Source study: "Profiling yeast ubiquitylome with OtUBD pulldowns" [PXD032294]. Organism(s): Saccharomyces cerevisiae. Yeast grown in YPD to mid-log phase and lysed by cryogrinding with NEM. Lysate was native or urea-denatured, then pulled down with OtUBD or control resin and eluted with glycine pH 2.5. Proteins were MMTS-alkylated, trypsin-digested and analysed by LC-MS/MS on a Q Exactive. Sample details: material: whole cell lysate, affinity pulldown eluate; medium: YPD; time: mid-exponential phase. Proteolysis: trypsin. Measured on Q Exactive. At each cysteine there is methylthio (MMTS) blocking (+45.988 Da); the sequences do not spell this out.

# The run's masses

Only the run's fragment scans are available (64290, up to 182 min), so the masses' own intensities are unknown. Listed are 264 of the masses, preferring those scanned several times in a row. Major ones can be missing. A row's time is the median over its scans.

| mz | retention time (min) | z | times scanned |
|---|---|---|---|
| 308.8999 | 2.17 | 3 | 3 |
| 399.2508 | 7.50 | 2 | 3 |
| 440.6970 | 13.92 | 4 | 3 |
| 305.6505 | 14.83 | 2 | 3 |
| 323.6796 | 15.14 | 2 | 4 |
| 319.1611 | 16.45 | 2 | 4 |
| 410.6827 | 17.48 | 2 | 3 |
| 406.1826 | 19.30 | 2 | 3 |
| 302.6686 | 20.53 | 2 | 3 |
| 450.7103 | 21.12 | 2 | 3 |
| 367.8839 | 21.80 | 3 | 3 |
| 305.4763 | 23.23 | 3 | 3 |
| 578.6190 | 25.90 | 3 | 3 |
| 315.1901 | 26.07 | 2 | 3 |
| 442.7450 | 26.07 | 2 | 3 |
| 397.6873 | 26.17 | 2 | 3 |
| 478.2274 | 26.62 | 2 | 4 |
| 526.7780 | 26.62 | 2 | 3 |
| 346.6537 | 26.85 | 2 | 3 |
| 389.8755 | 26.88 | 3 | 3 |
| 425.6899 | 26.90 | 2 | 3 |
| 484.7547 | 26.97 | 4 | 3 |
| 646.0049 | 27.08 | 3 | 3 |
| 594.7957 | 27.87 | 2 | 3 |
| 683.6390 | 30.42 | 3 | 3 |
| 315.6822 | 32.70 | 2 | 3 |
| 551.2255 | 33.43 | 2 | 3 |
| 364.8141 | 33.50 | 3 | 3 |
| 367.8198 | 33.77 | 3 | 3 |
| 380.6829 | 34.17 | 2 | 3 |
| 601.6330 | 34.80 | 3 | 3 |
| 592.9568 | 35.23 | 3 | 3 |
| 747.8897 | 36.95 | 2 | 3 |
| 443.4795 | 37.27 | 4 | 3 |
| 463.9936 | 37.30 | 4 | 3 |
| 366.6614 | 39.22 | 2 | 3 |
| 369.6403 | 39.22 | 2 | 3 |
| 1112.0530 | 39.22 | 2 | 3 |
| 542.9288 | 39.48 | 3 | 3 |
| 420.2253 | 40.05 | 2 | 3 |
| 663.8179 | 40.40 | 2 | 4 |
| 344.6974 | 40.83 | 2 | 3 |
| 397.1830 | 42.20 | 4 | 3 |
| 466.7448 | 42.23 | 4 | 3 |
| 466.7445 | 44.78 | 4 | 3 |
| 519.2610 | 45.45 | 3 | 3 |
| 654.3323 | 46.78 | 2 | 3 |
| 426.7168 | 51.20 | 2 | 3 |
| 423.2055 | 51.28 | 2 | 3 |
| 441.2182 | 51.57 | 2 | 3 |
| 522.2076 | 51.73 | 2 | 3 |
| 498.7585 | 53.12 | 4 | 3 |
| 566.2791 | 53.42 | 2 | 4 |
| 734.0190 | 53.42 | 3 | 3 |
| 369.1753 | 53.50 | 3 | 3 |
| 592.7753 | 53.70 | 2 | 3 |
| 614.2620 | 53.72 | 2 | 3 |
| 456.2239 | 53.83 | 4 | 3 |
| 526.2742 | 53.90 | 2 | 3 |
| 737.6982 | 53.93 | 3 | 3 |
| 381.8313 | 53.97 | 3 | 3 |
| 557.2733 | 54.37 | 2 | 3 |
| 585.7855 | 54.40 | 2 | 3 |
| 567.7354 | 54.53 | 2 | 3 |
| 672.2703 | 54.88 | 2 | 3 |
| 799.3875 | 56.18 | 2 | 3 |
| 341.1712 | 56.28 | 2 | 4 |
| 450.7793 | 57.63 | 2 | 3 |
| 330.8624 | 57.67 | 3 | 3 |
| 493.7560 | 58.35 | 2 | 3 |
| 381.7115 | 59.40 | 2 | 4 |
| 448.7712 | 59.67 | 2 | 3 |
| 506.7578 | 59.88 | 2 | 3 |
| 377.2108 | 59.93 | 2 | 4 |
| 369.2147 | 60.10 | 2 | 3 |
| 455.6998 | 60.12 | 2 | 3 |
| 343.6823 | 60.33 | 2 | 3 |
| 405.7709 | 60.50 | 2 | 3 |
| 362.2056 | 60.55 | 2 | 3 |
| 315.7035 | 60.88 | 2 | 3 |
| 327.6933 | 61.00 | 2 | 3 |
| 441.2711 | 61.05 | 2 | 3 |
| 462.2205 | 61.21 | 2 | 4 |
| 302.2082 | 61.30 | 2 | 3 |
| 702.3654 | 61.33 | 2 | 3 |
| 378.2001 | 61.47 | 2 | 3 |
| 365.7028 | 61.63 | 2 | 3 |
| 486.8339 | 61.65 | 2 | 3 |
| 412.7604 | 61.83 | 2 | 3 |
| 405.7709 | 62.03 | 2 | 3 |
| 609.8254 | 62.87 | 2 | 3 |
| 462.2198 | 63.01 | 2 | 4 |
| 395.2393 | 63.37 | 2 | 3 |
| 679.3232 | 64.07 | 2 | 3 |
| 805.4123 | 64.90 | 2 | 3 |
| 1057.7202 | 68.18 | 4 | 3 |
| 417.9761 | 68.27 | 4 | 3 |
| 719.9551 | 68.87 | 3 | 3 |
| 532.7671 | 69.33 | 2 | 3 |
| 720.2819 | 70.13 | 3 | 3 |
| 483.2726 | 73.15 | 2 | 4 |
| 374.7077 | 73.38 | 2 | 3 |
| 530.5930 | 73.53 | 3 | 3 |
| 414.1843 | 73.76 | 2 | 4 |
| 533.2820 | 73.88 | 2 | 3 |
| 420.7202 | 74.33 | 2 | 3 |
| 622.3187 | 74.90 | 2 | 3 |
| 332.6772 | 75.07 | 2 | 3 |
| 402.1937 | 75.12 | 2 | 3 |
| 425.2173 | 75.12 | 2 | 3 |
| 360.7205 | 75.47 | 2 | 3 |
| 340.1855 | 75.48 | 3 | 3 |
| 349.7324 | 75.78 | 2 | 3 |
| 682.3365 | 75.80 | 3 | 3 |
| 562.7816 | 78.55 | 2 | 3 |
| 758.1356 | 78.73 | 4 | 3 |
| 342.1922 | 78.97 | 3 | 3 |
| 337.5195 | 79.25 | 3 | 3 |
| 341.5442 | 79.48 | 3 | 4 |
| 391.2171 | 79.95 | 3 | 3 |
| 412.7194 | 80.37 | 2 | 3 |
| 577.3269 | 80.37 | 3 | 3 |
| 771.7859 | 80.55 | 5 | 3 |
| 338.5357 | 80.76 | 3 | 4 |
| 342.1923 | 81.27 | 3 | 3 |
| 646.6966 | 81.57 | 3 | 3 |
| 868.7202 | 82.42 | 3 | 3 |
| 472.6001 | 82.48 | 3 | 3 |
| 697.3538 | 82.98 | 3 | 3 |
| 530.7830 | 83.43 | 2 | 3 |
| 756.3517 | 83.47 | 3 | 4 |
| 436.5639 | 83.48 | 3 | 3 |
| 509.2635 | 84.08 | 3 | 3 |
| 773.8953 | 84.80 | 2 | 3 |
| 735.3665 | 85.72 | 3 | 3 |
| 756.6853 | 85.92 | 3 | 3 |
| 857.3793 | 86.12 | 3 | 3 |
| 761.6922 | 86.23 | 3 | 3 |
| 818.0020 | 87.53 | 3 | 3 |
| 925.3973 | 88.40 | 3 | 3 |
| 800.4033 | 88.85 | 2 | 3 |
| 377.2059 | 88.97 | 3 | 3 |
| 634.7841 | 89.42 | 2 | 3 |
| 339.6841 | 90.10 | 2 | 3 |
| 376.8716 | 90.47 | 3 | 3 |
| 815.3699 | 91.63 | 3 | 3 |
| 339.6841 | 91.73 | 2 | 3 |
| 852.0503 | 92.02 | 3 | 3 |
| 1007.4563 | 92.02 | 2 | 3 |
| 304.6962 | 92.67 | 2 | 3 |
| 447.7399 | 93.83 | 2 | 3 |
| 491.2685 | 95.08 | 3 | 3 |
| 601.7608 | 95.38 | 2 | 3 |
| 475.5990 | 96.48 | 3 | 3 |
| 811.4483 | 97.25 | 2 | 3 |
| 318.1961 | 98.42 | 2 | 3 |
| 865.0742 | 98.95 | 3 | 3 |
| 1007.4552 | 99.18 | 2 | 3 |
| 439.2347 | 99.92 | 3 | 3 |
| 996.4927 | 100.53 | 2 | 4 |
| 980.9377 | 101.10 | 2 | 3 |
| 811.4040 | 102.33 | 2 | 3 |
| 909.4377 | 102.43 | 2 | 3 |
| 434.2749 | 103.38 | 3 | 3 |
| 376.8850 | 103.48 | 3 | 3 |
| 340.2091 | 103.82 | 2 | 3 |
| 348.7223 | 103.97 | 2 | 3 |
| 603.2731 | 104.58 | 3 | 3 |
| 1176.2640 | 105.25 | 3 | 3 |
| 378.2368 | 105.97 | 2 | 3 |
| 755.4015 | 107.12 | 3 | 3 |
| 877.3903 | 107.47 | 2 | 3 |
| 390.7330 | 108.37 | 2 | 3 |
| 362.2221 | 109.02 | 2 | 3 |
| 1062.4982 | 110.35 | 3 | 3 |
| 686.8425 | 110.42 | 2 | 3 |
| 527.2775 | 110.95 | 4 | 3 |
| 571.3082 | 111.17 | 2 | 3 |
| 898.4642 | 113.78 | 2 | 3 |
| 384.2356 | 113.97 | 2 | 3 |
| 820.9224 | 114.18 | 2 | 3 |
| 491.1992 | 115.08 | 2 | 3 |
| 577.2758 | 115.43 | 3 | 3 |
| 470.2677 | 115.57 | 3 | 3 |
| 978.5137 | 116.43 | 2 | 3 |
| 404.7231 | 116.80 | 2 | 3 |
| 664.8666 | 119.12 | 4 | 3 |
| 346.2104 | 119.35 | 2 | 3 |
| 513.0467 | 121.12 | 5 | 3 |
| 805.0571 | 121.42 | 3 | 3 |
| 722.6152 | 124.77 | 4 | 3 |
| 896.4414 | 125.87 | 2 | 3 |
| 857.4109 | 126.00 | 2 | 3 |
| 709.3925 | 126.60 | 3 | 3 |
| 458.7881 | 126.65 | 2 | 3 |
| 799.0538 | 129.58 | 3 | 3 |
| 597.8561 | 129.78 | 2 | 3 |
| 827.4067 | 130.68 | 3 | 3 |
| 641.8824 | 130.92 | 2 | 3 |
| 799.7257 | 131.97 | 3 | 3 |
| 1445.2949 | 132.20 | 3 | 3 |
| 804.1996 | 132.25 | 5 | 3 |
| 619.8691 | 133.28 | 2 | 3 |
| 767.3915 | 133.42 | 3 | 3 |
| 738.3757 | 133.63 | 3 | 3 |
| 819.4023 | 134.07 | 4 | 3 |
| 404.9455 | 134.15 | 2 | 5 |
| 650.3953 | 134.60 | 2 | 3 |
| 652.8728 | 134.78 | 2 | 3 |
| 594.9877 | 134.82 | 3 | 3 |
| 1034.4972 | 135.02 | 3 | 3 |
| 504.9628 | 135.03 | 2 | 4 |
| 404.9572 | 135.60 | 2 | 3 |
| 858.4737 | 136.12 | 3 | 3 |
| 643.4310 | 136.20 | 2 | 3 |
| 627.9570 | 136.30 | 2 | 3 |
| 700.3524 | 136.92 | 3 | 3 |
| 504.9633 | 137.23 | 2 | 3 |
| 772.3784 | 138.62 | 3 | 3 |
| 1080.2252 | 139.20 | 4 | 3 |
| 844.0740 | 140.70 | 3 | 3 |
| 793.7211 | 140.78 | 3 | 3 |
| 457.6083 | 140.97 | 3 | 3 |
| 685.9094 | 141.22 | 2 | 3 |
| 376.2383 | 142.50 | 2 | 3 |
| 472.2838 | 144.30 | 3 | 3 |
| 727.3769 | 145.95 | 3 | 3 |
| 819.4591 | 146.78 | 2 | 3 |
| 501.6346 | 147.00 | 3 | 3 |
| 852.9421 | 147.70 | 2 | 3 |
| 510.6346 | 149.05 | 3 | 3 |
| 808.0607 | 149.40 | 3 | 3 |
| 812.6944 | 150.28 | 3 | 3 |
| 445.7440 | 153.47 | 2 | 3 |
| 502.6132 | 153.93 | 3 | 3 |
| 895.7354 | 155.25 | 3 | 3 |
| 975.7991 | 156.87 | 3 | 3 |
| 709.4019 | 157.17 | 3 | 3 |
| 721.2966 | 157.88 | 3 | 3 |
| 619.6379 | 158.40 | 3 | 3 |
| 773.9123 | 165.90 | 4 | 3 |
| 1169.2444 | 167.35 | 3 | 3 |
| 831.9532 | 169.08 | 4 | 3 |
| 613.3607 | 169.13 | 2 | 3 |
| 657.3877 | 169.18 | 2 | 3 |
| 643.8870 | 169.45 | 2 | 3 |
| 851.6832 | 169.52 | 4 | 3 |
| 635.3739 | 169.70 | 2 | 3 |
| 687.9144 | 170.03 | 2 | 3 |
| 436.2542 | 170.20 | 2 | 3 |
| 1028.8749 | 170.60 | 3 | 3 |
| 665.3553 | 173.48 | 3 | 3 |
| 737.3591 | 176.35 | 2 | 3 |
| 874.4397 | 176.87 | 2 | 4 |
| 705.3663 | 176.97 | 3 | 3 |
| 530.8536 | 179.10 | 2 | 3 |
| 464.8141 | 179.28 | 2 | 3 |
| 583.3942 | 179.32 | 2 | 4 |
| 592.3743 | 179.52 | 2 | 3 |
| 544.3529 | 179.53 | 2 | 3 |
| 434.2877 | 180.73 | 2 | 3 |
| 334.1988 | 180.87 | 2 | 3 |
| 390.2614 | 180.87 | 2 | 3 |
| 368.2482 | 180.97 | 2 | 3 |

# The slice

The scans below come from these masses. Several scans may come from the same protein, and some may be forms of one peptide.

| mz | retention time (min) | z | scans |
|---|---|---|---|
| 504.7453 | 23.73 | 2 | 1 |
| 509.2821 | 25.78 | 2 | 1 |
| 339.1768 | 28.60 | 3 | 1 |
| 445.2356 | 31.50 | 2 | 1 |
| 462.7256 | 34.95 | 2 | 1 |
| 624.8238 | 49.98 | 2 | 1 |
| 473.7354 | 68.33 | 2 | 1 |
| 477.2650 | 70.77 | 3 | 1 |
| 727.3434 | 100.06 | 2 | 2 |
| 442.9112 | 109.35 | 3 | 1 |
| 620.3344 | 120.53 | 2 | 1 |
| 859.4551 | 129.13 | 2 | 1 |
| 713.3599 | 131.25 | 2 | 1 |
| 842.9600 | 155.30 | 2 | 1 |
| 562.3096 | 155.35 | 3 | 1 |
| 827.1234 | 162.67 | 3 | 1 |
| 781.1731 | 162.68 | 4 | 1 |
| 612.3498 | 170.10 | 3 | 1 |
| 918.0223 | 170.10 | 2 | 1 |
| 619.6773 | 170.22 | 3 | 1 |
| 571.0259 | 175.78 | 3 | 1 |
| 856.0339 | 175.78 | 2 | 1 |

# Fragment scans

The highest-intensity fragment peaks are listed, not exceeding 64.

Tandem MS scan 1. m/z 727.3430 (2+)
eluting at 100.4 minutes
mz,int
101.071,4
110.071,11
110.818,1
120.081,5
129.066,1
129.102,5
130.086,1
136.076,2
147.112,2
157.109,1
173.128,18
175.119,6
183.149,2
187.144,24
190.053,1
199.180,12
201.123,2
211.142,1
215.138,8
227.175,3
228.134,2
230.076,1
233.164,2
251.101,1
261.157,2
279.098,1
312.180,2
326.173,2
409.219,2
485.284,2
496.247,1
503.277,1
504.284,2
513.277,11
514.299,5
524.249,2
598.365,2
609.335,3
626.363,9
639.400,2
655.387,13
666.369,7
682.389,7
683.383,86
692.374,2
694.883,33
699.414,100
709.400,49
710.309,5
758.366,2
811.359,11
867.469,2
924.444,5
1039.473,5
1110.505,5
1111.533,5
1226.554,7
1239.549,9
Call: TIEADLTADDFSR
Reliability: 99%
Runners-up: none
Source protein: eIF-2-alpha kinase activator GCN1 (GCN1, P33892)
Explained peaks: F immonium at 120.081 | y(1)-H2O at 157.109 | y(1) at 175.119 | a(2) at 187.144 | b(2) at 215.138 | b(3)-H2O at 326.173 | y(3) at 409.219 | y(4) at 524.249 | y(6) at 710.309 | y(7) at 811.359 | y(8) at 924.444 | y(9) at 1039.473 | y(10) at 1110.505 | y(11) at 1239.549

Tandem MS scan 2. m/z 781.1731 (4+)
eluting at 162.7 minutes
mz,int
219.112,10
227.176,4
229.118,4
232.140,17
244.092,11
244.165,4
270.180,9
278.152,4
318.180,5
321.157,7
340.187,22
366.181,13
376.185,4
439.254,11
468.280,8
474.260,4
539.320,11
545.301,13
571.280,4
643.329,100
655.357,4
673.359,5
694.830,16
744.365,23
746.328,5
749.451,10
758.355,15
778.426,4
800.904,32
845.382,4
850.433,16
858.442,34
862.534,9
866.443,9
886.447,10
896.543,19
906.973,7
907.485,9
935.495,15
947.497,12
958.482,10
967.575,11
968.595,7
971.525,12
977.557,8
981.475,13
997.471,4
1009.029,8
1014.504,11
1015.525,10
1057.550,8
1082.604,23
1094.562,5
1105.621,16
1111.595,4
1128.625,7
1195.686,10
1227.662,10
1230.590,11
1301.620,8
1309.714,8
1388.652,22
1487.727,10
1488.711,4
Call: AKPLEPILDQFGLVLVSASEQKDPWQGR
Reliability: 99%
Runners-up: none
Source protein: eIF-2-alpha kinase activator GCN1 (GCN1, P33892)
Explained peaks: IL internal at 227.176 | LD internal at 229.118 | y(2) at 232.140 | DQ internal at 244.092 | GLV internal at 270.180 | FGL internal at 318.180 | PLE internal at 340.187 | PILD internal at 439.254 | KPLE internal at 468.280 | b(5) at 539.320 | y(5) at 643.329 | b(12)²⁺ at 655.357 | y(12)²⁺ at 694.830 | y(13)²⁺ at 744.365 | b(7) at 749.451 | y(6) at 758.355 | y(14)²⁺ at 800.904 | y(15)²⁺ at 850.433 | b(8) at 862.534 | y(7) at 886.447 | y(16)²⁺ at 906.973 | y(17)²⁺ at 935.495 | b(9) at 977.557 | y(8)-NH3 at 997.471 | y(18)²⁺ at 1009.029 | y(8) at 1014.504 | b(10) at 1105.621 | y(10) at 1230.590 | y(11) at 1301.620 | b(12) at 1309.714 | y(12) at 1388.652 | y(13) at 1487.727

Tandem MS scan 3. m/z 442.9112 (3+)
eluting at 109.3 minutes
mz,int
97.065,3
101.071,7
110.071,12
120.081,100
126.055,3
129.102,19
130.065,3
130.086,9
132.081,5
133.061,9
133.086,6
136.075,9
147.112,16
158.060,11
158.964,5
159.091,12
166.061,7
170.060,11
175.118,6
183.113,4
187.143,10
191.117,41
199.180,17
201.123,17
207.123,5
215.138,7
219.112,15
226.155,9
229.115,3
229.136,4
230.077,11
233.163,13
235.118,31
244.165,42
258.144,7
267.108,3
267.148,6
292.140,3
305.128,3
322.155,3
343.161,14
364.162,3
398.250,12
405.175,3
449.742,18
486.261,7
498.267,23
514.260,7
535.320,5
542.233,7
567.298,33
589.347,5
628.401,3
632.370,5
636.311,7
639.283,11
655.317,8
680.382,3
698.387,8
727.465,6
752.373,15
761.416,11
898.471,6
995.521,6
Call: AFIPHEFQIPK
Reliability: 99%
Runners-up: none
Source protein: Bud site selection protein 9 (BUD9, P53226)
Explained peaks: Q immonium at 101.071 | H immonium at 110.071 | F immonium at 120.081 | y(1)-H2O at 129.102 | y(1)-NH3 at 130.086 | y(1) at 147.112 | a(2) at 191.117 | PH-CO internal at 207.123 | b(2) at 219.112 | y(2)-H2O at 226.155 | PH internal at 235.118 | y(2) at 244.165 | HE internal at 267.108 | PHE internal at 364.162 | EFQ internal at 405.175 | y(7)²⁺ at 449.742 | y(8)²⁺ at 498.267 | HEFQ internal at 542.233 | y(5) at 632.370 | PHEFQ internal at 639.283 | PHEFQI internal at 752.373 | y(6) at 761.416 | y(7) at 898.471 | y(8) at 995.521

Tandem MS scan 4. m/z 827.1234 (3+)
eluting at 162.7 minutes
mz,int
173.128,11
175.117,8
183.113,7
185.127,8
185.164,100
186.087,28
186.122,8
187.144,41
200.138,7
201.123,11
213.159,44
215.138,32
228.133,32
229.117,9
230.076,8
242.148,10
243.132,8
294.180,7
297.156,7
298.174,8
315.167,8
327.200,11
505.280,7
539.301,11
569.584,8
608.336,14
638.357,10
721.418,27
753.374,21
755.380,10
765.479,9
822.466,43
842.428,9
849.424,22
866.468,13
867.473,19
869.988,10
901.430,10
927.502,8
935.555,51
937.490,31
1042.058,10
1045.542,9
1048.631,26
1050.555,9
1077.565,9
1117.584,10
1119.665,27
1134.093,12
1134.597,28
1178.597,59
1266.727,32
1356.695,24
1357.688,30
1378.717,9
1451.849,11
Call: VLNADLDGETGKFAILTLNSFLK
Reliability: 99%
Runners-up: none
Source protein: eIF-2-alpha kinase activator GCN1 (GCN1, P33892)
Explained peaks: a(2) at 185.164 | b(2) at 213.159 | b(3) at 327.200 | y(5) at 608.336 | y(6) at 721.418 | y(7) at 822.466 | y(16)²⁺ at 869.988 | y(17)²⁺ at 927.502 | y(8) at 935.555 | y(9) at 1048.631 | y(10) at 1119.665 | y(21)²⁺ at 1134.093 | y(21)²⁺ iso1 at 1134.597 | y(11) at 1266.727 | y(13) at 1451.849

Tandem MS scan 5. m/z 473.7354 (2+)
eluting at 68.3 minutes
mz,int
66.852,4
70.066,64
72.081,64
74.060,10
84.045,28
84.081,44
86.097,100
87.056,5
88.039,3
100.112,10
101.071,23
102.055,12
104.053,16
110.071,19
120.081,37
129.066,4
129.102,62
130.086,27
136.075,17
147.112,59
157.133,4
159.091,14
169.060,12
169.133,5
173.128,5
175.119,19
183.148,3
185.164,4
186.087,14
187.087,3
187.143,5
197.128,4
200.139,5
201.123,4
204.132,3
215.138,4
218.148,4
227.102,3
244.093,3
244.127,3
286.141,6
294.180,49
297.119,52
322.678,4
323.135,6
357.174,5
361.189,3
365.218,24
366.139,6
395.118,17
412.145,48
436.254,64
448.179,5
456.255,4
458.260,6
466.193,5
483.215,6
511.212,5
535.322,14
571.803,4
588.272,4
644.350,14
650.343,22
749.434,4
Call: (-17.03)-QGQDVAAFK
Reliability: 99%
Runners-up: none
Source protein: eIF-2-alpha kinase activator GCN1 (GCN1, P33892)
Explained peaks: V immonium at 72.081 | a(1) at 84.045 | K-NH3 immonium at 84.081 | D immonium at 88.039 | Q immonium at 101.071 | F immonium at 120.081 | y(1)-H2O at 129.102 | y(1)-NH3 at 130.086 | y(1) at 147.112 | b(2) at 169.060 | GQ internal at 186.087 | QD internal at 244.093 | DVA internal at 286.141 | y(2) at 294.180 | b(3) at 297.119 | DVAA internal at 357.174 | y(3) at 365.218 | b(4)-NH3 at 395.118 | b(4) at 412.145 | y(4) at 436.254 | a(5) at 483.215 | b(5) at 511.212 | y(5) at 535.322 | y(6) at 650.343

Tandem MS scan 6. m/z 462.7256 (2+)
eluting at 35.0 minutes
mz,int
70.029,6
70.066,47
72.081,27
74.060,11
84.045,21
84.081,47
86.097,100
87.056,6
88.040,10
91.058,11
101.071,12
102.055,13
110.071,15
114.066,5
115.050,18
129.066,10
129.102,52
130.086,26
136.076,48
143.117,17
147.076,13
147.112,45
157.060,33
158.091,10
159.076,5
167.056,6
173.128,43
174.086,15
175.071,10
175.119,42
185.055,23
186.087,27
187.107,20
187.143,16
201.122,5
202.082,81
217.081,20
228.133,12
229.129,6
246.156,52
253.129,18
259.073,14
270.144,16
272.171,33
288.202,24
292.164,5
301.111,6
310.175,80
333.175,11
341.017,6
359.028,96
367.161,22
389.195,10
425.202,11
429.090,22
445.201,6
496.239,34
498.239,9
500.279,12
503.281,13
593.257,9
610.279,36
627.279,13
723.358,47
Call: SNLNADYK
Reliability: 99%
Runners-up: none
Source protein: eIF-2-alpha kinase activator GCN1 (GCN1, P33892)
Explained peaks: K-NH3 immonium at 84.081 | L/I immonium at 86.097 | N immonium at 87.056 | D immonium at 88.040 | y(1)-H2O at 129.102 | y(1)-NH3 at 130.086 | Y immonium at 136.076 | y(1) at 147.112 | a(2) at 174.086 | b(2)-NH3 at 185.055 | b(2) at 202.082 | y(2)-H2O at 292.164 | y(2) at 310.175 | y(3) at 425.202 | y(4) at 496.239 | y(5)-NH3 at 593.257 | y(5) at 610.279 | y(6) at 723.358

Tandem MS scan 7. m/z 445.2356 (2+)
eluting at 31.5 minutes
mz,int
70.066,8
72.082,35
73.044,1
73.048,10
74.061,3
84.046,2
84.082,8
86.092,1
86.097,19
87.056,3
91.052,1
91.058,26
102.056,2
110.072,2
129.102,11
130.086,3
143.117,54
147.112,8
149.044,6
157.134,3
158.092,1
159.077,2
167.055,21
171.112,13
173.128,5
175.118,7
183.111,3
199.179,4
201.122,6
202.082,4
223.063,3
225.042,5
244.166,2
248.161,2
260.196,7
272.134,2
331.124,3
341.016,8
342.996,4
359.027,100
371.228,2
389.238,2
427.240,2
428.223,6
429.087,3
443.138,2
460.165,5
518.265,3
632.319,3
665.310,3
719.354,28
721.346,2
Call: AVSNEELK
Reliability: 99%
Runners-up: none
Source protein: Alanine--tRNA ligase, mitochondrial (ALA1, P40825)
Explained peaks: V immonium at 72.082 | E-H2O immonium at 84.046 | K-NH3 immonium at 84.082 | L/I immonium at 86.097 | N immonium at 87.056 | E immonium at 102.056 | y(1)-H2O at 129.102 | y(1)-NH3 at 130.086 | a(2) at 143.117 | y(1) at 147.112 | b(2) at 171.112 | y(2) at 260.196 | SNE internal at 331.124 | y(3)-H2O at 371.228 | y(3) at 389.238 | SNEE internal at 460.165 | y(5) at 632.319 | y(6) at 719.354

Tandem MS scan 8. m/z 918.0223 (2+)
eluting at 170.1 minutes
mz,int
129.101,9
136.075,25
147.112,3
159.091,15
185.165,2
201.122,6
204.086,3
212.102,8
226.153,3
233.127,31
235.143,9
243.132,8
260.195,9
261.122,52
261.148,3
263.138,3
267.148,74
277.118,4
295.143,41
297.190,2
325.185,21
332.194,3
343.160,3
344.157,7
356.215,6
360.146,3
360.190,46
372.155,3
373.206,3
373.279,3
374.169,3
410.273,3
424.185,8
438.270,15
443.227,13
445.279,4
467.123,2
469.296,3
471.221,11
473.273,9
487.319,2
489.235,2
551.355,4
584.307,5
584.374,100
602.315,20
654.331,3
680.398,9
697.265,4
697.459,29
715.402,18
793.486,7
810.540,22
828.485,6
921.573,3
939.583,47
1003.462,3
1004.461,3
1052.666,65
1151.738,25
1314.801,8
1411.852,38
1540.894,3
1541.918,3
Call: FFEPYVIEILPNILK
Reliability: 99%
Runners-up: none
Source protein: eIF-2-alpha kinase activator GCN1 (GCN1, P33892)
Explained peaks: y(1)-H2O at 129.101 | Y immonium at 136.075 | y(1) at 147.112 | PN internal at 212.102 | PY-CO internal at 233.127 | YV-CO internal at 235.143 | IE internal at 243.132 | y(2) at 260.195 | PY internal at 261.122 | YV internal at 263.138 | a(2) at 267.148 | FE internal at 277.118 | b(2) at 295.143 | LPN internal at 325.185 | IEI internal at 356.215 | PYV internal at 360.190 | y(3) at 373.279 | FEP internal at 374.169 | b(3) at 424.185 | ILPN internal at 438.270 | IEIL internal at 469.296 | PYVI internal at 473.273 | y(4) at 487.319 | EPYV internal at 489.235 | y(5) at 584.374 | PYVIE internal at 602.315 | y(6) at 697.459 | PYVIEI internal at 715.402 | y(7) at 810.540 | y(8)-H2O at 921.573 | y(8) at 939.583 | y(9) at 1052.666 | y(10) at 1151.738 | y(11) at 1314.801 | y(12) at 1411.852 | y(13) at 1540.894

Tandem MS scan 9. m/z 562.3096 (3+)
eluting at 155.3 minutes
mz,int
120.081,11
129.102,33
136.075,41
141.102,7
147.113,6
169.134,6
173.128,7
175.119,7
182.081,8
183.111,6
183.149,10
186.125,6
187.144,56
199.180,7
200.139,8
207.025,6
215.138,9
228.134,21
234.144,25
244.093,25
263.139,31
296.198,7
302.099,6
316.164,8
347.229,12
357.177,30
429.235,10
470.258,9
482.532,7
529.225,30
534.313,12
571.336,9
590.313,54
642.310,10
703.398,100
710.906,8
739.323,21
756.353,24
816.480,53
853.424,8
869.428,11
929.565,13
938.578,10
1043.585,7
Call: IGDENINLLINELSK
Reliability: 99%
Runners-up: none
Source protein: eIF-2-alpha kinase activator GCN1 (GCN1, P33892)
Explained peaks: y(1)-H2O at 129.102 | y(1) at 147.113 | NI-CO internal at 200.139 | NI internal at 228.134 | y(2) at 234.144 | EN internal at 244.093 | GDE internal at 302.099 | y(3) at 347.229 | ENI internal at 357.177 | LINE internal at 470.258 | b(5) at 529.225 | y(5) at 590.313 | b(6) at 642.310 | y(6) at 703.398 | b(7)-NH3 at 739.323 | b(7) at 756.353 | y(7) at 816.480 | b(8) at 869.428 | y(8) at 929.565

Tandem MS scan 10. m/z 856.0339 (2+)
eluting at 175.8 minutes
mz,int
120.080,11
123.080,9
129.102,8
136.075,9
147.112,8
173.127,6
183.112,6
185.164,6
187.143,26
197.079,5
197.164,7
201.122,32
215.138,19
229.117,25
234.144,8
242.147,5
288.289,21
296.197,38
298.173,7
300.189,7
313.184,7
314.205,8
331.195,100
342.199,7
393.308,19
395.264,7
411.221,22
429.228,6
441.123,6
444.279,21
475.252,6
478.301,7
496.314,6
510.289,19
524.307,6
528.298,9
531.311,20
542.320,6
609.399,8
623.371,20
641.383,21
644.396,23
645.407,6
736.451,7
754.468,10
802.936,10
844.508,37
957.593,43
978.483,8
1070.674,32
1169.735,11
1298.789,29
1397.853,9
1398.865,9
Call: ISIVEVLLSLLSLPSK
Reliability: 99%
Runners-up: none
Source protein: eIF-2-alpha kinase activator GCN1 (GCN1, P33892)
Explained peaks: y(1)-H2O at 129.102 | y(1) at 147.112 | a(2) at 173.127 | b(2)-H2O at 183.112 | b(2) at 201.122 | VE internal at 229.117 | y(2) at 234.144 | b(3)-H2O at 296.197 | SLP internal at 298.173 | SIV internal at 300.189 | y(3)-H2O at 313.184 | b(3) at 314.205 | y(3) at 331.195 | IVE internal at 342.199 | b(4)-H2O at 395.264 | y(4) at 444.279 | b(5)-H2O at 524.307 | y(5) at 531.311 | b(5) at 542.320 | b(6)-H2O at 623.371 | b(6) at 641.383 | y(6) at 644.396 | b(7)-H2O at 736.451 | b(7) at 754.468 | y(8) at 844.508 | y(9) at 957.593 | y(10) at 1070.674 | y(11) at 1169.735 | y(12) at 1298.789 | y(13) at 1397.853 | y(13) iso1 at 1398.865

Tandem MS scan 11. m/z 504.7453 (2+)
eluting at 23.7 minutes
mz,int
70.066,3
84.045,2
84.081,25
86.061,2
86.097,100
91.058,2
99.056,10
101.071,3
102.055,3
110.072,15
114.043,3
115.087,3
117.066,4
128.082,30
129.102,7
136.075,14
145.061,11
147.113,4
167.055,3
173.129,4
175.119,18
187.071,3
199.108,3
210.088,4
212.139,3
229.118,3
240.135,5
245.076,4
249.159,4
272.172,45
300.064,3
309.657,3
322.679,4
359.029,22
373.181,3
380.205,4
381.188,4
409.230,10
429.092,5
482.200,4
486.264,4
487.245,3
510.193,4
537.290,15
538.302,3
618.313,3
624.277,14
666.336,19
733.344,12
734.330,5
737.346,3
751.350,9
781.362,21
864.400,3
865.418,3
Call: no confident match

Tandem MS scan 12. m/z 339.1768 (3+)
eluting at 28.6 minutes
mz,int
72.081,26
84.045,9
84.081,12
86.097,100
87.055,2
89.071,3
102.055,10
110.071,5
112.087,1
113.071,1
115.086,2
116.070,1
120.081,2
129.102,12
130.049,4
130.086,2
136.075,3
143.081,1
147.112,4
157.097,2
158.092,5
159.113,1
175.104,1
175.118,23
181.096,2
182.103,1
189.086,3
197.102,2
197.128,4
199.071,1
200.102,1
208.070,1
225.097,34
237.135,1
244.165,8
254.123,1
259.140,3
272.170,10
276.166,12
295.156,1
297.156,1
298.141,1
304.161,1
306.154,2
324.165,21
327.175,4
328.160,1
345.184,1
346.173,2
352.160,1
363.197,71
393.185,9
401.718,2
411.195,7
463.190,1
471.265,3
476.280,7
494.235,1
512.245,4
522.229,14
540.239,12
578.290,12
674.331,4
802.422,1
Call: SHVSEISTR
Reliability: 99%
Runners-up: none
Source protein: eIF-2-alpha kinase activator GCN1 (GCN1, P33892)
Explained peaks: V immonium at 72.081 | E-H2O immonium at 84.045 | L/I immonium at 86.097 | E immonium at 102.055 | H immonium at 110.071 | R-NH3 immonium at 112.087 | y(1)-NH3 at 158.092 | y(1) at 175.118 | y(3)²⁺ at 182.103 | ST internal at 189.086 | a(2) at 197.102 | b(2) at 225.097 | HV internal at 237.135 | y(2)-NH3 at 259.140 | y(2) at 276.166 | b(3)-H2O at 306.154 | b(3) at 324.165 | y(3)-H2O at 345.184 | y(3)-NH3 at 346.173 | y(3) at 363.197 | b(4)-H2O at 393.185 | b(4) at 411.195 | y(4) at 476.280 | a(5) at 512.245 | b(5)-H2O at 522.229 | b(5) at 540.239

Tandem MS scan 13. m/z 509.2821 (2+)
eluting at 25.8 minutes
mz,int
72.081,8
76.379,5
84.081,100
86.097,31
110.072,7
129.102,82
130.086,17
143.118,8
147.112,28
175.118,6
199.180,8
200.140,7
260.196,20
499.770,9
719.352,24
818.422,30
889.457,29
Against scan 7, the neutral mass is about 128.09 Da heavier. Recurring here: scan 7's y(1), y(2) and y(6).
Call: KAVSNEELK
Reliability: 99%
Runners-up: none
Source protein: Alanine--tRNA ligase, mitochondrial (ALA1, P40825)
Explained peaks: V immonium at 72.081 | K-NH3 immonium at 84.081 | L/I immonium at 86.097 | y(1)-H2O at 129.102 | y(1)-NH3 at 130.086 | y(1) at 147.112 | b(2) at 200.140 | y(2) at 260.196 | y(6) at 719.352 | y(7) at 818.422 | y(8) at 889.457

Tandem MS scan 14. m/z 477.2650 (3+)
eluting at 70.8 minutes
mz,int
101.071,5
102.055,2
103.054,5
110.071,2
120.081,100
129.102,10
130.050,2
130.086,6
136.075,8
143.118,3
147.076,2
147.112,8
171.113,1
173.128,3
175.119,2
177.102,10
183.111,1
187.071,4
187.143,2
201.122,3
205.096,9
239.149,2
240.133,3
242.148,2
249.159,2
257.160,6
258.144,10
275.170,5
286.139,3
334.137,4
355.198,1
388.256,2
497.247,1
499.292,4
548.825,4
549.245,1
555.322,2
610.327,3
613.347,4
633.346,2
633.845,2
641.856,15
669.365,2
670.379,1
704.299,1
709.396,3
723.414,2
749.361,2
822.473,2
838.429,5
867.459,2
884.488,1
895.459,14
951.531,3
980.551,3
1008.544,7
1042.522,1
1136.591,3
Call: FGEVIRNPEIQK
Reliability: 99%
Runners-up: none
Source protein: eIF-2-alpha kinase activator GCN1 (GCN1, P33892)
Explained peaks: Q immonium at 101.071 | E immonium at 102.055 | F immonium at 120.081 | y(1)-H2O at 129.102 | y(1)-NH3 at 130.086 | y(1) at 147.112 | a(2) at 177.102 | GE internal at 187.071 | b(2) at 205.096 | IQ internal at 242.148 | y(2)-H2O at 257.160 | y(2)-NH3 at 258.144 | y(2) at 275.170 | GEV internal at 286.139 | b(3) at 334.137 | y(3) at 388.256 | RNPE internal at 497.247 | y(8)²⁺ at 499.292 | y(9)²⁺ at 548.825 | y(10)²⁺ at 613.347 | y(11)²⁺ at 641.856 | y(7)-NH3 at 867.459 | y(7) at 884.488 | y(8)-NH3 at 980.551 | b(9) at 1042.522

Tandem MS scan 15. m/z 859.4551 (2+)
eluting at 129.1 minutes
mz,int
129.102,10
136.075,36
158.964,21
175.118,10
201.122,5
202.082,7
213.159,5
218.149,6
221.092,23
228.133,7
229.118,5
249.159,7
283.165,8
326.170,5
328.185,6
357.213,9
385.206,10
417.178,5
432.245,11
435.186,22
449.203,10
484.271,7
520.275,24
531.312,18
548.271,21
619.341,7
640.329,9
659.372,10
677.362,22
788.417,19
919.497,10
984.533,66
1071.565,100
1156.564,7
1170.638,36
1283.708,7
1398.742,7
Call: YGVDLVSPVEGAVDVAK
Reliability: 99%
Runners-up: none
Source protein: Bud site selection protein 9 (BUD9, P53226)
Explained peaks: y(1)-H2O at 129.102 | Y immonium at 136.075 | y(2)-NH3 at 201.122 | LV internal at 213.159 | y(2) at 218.149 | b(2) at 221.092 | GAV internal at 228.133 | DL internal at 229.118 | PVE internal at 326.170 | VDL internal at 328.185 | GVDL internal at 385.206 | b(4)-H2O at 417.178 | y(4) at 432.245 | b(4) at 435.186 | a(5) at 520.275 | y(5) at 531.312 | b(5) at 548.271 | y(7) at 659.372 | y(8) at 788.417 | y(10) at 984.533 | y(11) at 1071.565 | y(12) at 1170.638 | y(13) at 1283.708 | y(14) at 1398.742

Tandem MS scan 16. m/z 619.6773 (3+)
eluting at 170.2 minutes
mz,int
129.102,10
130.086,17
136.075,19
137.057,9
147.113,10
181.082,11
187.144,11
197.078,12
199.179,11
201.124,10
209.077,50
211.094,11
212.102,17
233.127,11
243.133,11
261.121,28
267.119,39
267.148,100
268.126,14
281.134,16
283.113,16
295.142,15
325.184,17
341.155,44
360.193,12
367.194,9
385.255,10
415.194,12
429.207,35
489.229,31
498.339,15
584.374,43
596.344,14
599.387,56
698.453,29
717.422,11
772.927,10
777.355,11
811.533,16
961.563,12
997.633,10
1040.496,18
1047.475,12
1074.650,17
Compared with scan 8, the neutral mass is about 21.98 Da heavier. Shared peaks include that scan's b(2), y(1) and y(5). Shifted by that mass: that scan's y(8) to 961.563, y(9) to 1074.650.
Call: FFEPYVIEILPNILK with a sodium ion in place of a proton (+21.982 Da) (unlocalised)
Reliability: 90%
Runners-up: none
Source protein: eIF-2-alpha kinase activator GCN1 (GCN1, P33892)
Explained peaks: y(1)-H2O at 129.102 | y(1)-NH3 at 130.086 | Y immonium at 136.075 | y(1) at 147.113 | y(3)²⁺ at 187.144 | a(2) at 267.148 | b(2) at 295.142 | LPN internal at 325.184 | PYV internal at 360.193 | EPYV internal at 489.229 | y(5) at 584.374 | y(12)²⁺ at 717.422 | y(13)-H2O²⁺ at 772.927 | y(8) at 961.563 | b(8) at 1047.475 | y(9) at 1074.650

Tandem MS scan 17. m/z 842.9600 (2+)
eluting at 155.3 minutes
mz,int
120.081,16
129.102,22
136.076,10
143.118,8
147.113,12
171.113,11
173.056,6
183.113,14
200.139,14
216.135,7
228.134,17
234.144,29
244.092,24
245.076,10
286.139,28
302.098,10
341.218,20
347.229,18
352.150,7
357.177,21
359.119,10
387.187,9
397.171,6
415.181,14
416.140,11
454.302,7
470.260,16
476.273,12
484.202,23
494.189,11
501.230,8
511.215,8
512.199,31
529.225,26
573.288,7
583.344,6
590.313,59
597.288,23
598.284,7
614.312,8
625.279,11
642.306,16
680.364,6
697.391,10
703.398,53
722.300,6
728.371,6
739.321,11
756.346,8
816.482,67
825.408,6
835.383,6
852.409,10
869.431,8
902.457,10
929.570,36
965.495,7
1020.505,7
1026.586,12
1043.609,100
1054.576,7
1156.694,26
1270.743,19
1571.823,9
The same neutral mass as scan 9, in a different charge state and at about the same time. Recurring here: scan 9's b(8), y(1), y(2), y(3), y(5), y(6), y(7) and y(8).
Call: IGDENINLLINELSK
Reliability: 99%
Runners-up: none
Source protein: eIF-2-alpha kinase activator GCN1 (GCN1, P33892)
Explained peaks: y(1)-H2O at 129.102 | a(2) at 143.118 | y(1) at 147.113 | b(2) at 171.113 | GD internal at 173.056 | NI-CO internal at 200.139 | y(2)-H2O at 216.135 | NI internal at 228.134 | y(2) at 234.144 | EN internal at 244.092 | DE internal at 245.076 | b(3) at 286.139 | GDE internal at 302.098 | INL internal at 341.218 | y(3) at 347.229 | ENI internal at 357.177 | DEN internal at 359.119 | a(4) at 387.187 | b(4)-H2O at 397.171 | b(4) at 415.181 | GDEN internal at 416.140 | INLL internal at 454.302 | LINE internal at 470.260 | y(4) at 476.273 | a(5) at 501.230 | b(5)-H2O at 511.215 | b(5)-NH3 at 512.199 | b(5) at 529.225 | y(5)-NH3 at 573.288 | y(5) at 590.313 | a(6) at 614.312 | b(6)-NH3 at 625.279 | b(6) at 642.306 | y(6) at 703.398 | b(7)-NH3 at 739.321 | b(7) at 756.346 | y(7) at 816.482 | b(8)-NH3 at 852.409 | b(8) at 869.431 | y(8) at 929.570 | b(9)-NH3 at 965.495 | y(9)-NH3 at 1026.586 | y(9) at 1043.609 | y(10) at 1156.694 | y(11) at 1270.743 | y(14) at 1571.823

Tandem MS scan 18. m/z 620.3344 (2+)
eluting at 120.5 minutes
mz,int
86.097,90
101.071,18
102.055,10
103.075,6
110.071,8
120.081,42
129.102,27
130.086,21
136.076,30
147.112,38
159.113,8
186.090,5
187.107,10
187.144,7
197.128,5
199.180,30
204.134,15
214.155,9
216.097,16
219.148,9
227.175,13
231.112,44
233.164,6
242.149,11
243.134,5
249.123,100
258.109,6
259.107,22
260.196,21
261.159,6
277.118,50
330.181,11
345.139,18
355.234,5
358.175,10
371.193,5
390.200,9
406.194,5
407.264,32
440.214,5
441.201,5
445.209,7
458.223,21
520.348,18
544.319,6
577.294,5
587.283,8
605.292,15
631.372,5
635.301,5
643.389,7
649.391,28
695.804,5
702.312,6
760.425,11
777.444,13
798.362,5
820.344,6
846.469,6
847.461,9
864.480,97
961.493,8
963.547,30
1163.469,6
Call: EFVSQELFIK
Reliability: 99%
Runners-up: none
Source protein: eIF-2-alpha kinase activator GCN1 (GCN1, P33892)
Explained peaks: L/I immonium at 86.097 | Q immonium at 101.071 | a(1) at 102.055 | F immonium at 120.081 | y(1)-H2O at 129.102 | y(1)-NH3 at 130.086 | y(1) at 147.112 | VS-CO internal at 159.113 | VS internal at 187.107 | SQ internal at 216.097 | LF-CO internal at 233.164 | EL internal at 243.134 | a(2) at 249.123 | QE internal at 258.109 | b(2)-H2O at 259.107 | y(2) at 260.196 | LF internal at 261.159 | b(2) at 277.118 | SQE internal at 345.139 | b(3)-H2O at 358.175 | QEL internal at 371.193 | ELF internal at 390.200 | y(3) at 407.264 | b(4)-H2O at 445.209 | SQEL internal at 458.223 | y(4) at 520.348 | y(5) at 649.391 | b(6)-H2O at 702.312 | y(6)-NH3 at 760.425 | y(6) at 777.444 | y(7)-H2O at 846.469 | y(7)-NH3 at 847.461 | y(7) at 864.480 | y(8) at 963.547

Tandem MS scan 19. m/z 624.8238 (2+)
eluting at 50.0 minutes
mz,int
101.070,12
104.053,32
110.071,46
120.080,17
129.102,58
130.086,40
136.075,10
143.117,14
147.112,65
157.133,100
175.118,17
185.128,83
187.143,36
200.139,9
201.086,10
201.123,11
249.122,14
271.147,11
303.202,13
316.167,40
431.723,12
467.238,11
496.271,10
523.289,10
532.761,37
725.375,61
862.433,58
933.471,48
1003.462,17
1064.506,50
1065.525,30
Call: AIMAHTTGYGVK
Reliability: 99%
Runners-up: none
Source protein: eIF-2-alpha kinase activator GCN1 (GCN1, P33892)
Explained peaks: M immonium at 104.053 | H immonium at 110.071 | y(1)-H2O at 129.102 | y(1)-NH3 at 130.086 | Y immonium at 136.075 | y(1) at 147.112 | a(2) at 157.133 | b(2) at 185.128 | y(3) at 303.202 | b(3) at 316.167 | y(8)²⁺ at 431.723 | y(9)²⁺ at 467.238 | y(5) at 523.289 | y(10)²⁺ at 532.761 | y(7) at 725.375 | y(8) at 862.433 | y(9) at 933.471 | b(10) at 1003.462 | y(10) at 1064.506

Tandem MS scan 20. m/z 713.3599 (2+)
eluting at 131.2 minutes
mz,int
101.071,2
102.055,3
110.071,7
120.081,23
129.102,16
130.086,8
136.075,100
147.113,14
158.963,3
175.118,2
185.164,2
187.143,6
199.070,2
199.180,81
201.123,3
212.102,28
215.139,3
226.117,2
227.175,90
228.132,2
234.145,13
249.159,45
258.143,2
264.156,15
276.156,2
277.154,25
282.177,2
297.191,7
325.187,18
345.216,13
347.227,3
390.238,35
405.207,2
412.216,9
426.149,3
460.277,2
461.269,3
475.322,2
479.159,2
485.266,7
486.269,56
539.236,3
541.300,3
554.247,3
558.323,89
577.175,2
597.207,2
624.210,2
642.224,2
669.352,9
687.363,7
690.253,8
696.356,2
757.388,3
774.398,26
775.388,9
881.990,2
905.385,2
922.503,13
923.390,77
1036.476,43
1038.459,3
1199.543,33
Call: LLYLCSEPNISK
Reliability: 99%
Runners-up: none
Source protein: eIF-2-alpha kinase activator GCN1 (GCN1, P33892)
Explained peaks: E immonium at 102.055 | y(1)-H2O at 129.102 | y(1)-NH3 at 130.086 | Y immonium at 136.075 | y(1) at 147.113 | a(2) at 199.180 | IS internal at 201.123 | PN internal at 212.102 | b(2) at 227.175 | NI internal at 228.132 | y(2) at 234.145 | LY-CO internal at 249.159 | LY internal at 277.154 | PNI internal at 325.187 | y(3) at 347.227 | b(3) at 390.238 | PNIS internal at 412.216 | YLC internal at 426.149 | y(4) at 461.269 | LCSE internal at 479.159 | LYLC internal at 539.236 | y(5)-NH3 at 541.300 | y(5) at 558.323 | y(6)-H2O at 669.352 | y(6) at 687.363 | y(7) at 774.398 | y(8)-H2O at 905.385 | y(8) at 923.390 | y(9) at 1036.476 | y(10) at 1199.543

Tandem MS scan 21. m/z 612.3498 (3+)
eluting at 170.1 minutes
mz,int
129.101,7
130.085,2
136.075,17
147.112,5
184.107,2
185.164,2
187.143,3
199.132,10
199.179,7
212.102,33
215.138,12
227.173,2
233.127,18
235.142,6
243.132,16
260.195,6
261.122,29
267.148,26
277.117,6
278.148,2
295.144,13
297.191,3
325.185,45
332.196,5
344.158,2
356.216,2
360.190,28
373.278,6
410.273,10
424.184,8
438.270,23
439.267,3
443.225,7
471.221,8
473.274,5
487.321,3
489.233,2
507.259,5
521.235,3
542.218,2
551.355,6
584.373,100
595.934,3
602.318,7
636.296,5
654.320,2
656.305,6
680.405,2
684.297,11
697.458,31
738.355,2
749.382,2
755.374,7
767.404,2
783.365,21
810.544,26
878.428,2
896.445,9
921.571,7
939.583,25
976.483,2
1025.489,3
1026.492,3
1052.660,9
The same neutral mass as scan 8, at another charge and at about the same time. Shared peaks include scan 8's y(2), y(3), y(4), y(5), y(6), y(7), y(8) and y(9).
Call: FFEPYVIEILPNILK
Reliability: 99%
Runners-up: none
Source protein: eIF-2-alpha kinase activator GCN1 (GCN1, P33892)
Explained peaks: y(1)-H2O at 129.101 | y(1)-NH3 at 130.085 | Y immonium at 136.075 | y(1) at 147.112 | PN-CO internal at 184.107 | y(3)²⁺ at 187.143 | IL-CO internal at 199.179 | PN internal at 212.102 | IE-CO internal at 215.138 | IL internal at 227.173 | PY-CO internal at 233.127 | IE internal at 243.132 | y(2) at 260.195 | PY internal at 261.122 | a(2) at 267.148 | FE internal at 277.117 | b(2) at 295.144 | LPN internal at 325.185 | IEI internal at 356.216 | PYV internal at 360.190 | y(3) at 373.278 | b(3) at 424.184 | ILPN internal at 438.270 | PYVI internal at 473.274 | y(4) at 487.321 | EPYV internal at 489.233 | b(4) at 521.235 | y(5) at 584.373 | PYVIE internal at 602.318 | a(5) at 656.305 | b(5) at 684.297 | y(6) at 697.458 | a(6) at 755.374 | b(6) at 783.365 | y(7) at 810.544 | b(7) at 896.445 | y(8)-H2O at 921.571 | y(8) at 939.583 | b(8) at 1025.489 | b(8) iso1 at 1026.492 | y(9) at 1052.660

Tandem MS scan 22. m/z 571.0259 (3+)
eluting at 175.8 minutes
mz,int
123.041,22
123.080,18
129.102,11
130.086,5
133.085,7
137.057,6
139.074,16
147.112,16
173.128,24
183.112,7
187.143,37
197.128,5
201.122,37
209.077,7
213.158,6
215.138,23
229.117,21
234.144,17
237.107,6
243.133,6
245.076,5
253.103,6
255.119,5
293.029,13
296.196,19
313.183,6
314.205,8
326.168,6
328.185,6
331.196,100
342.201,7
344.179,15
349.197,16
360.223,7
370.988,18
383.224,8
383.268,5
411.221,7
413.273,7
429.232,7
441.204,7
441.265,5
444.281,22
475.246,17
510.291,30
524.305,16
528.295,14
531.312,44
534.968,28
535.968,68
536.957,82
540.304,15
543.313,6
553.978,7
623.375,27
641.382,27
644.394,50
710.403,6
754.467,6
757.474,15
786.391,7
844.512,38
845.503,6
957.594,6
Same neutral mass as scan 10, at another charge and at about the same time. Recurring here: scan 10's y(1), y(2), y(3), y(4), y(5), y(6), y(8) and y(9).
Call: ISIVEVLLSLLSLPSK
Reliability: 99%
Runners-up: none
Source protein: eIF-2-alpha kinase activator GCN1 (GCN1, P33892)
Explained peaks: y(1)-H2O at 129.102 | y(1)-NH3 at 130.086 | y(1) at 147.112 | a(2) at 173.128 | b(2)-H2O at 183.112 | b(2) at 201.122 | IV internal at 213.158 | VE internal at 229.117 | y(2) at 234.144 | b(3)-H2O at 296.196 | y(3)-H2O at 313.183 | b(3) at 314.205 | VEV internal at 328.185 | y(3) at 331.196 | IVE internal at 342.201 | b(4) at 413.273 | SIVE internal at 429.232 | y(4) at 444.281 | b(5)-H2O at 524.305 | y(5) at 531.312 | b(6)-H2O at 623.375 | b(6) at 641.382 | y(6) at 644.394 | b(7) at 754.467 | y(7) at 757.474 | y(8) at 844.512 | y(9) at 957.594

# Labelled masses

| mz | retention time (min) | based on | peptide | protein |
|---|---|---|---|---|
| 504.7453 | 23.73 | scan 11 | unknown | - |
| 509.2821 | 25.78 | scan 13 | KAVSNEELK | ALA1 |
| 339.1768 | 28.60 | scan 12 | SHVSEISTR | GCN1 |
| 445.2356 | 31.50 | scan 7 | AVSNEELK | ALA1 |
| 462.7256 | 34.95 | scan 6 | SNLNADYK | GCN1 |
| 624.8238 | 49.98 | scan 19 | AIMAHTTGYGVK | GCN1 |
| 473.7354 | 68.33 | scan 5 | (-17.03)-QGQDVAAFK | GCN1 |
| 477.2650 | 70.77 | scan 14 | FGEVIRNPEIQK | GCN1 |
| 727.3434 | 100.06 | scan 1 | TIEADLTADDFSR | GCN1 |
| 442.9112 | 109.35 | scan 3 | AFIPHEFQIPK | BUD9 |
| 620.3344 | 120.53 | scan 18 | EFVSQELFIK | GCN1 |
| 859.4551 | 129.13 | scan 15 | YGVDLVSPVEGAVDVAK | BUD9 |
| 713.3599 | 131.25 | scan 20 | LLYLCSEPNISK | GCN1 |
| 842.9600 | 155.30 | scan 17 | IGDENINLLINELSK | GCN1 |
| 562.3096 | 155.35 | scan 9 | IGDENINLLINELSK | GCN1 |
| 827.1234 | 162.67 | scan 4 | VLNADLDGETGKFAILTLNSFLK | GCN1 |
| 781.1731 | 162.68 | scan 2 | AKPLEPILDQFGLVLVSASEQKDPWQGR | GCN1 |
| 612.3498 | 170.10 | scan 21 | FFEPYVIEILPNILK | GCN1 |
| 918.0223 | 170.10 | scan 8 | FFEPYVIEILPNILK | GCN1 |
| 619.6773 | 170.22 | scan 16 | FFEPYVIEILPNILK and a sodium ion in place of a proton (+21.982 Da), position not fixed by the fragments | GCN1 |
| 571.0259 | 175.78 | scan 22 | ISIVEVLLSLLSLPSK | GCN1 |
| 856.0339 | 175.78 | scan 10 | ISIVEVLLSLLSLPSK | GCN1 |

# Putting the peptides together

- Scans 1, 2, 4, 5, 6, 8, 9, 10, 12, 14, 16, 17, 18, 19, 20, 21 and 22: 13 peptides of eIF-2-alpha kinase activator GCN1 (GCN1, P33892). These scans cover residues 281-290, 387-394, 718-730, 808-816, 849-860, 997-1012, 1157-1184, 1402-1416, 1435-1446, 1515-1526, 2195-2203, 2418-2440 and 2503-2517 of its 2672 residues.
- Scans 3 and 15: 2 peptides of Bud site selection protein 9 (BUD9, P53226). These scans cover residues 238-254 and 270-280 of its 547 residues.
- Scans 7 and 13: 2 peptides of Alanine--tRNA ligase, mitochondrial (ALA1, P40825). These scans cover residues 663-671 of its 983 residues.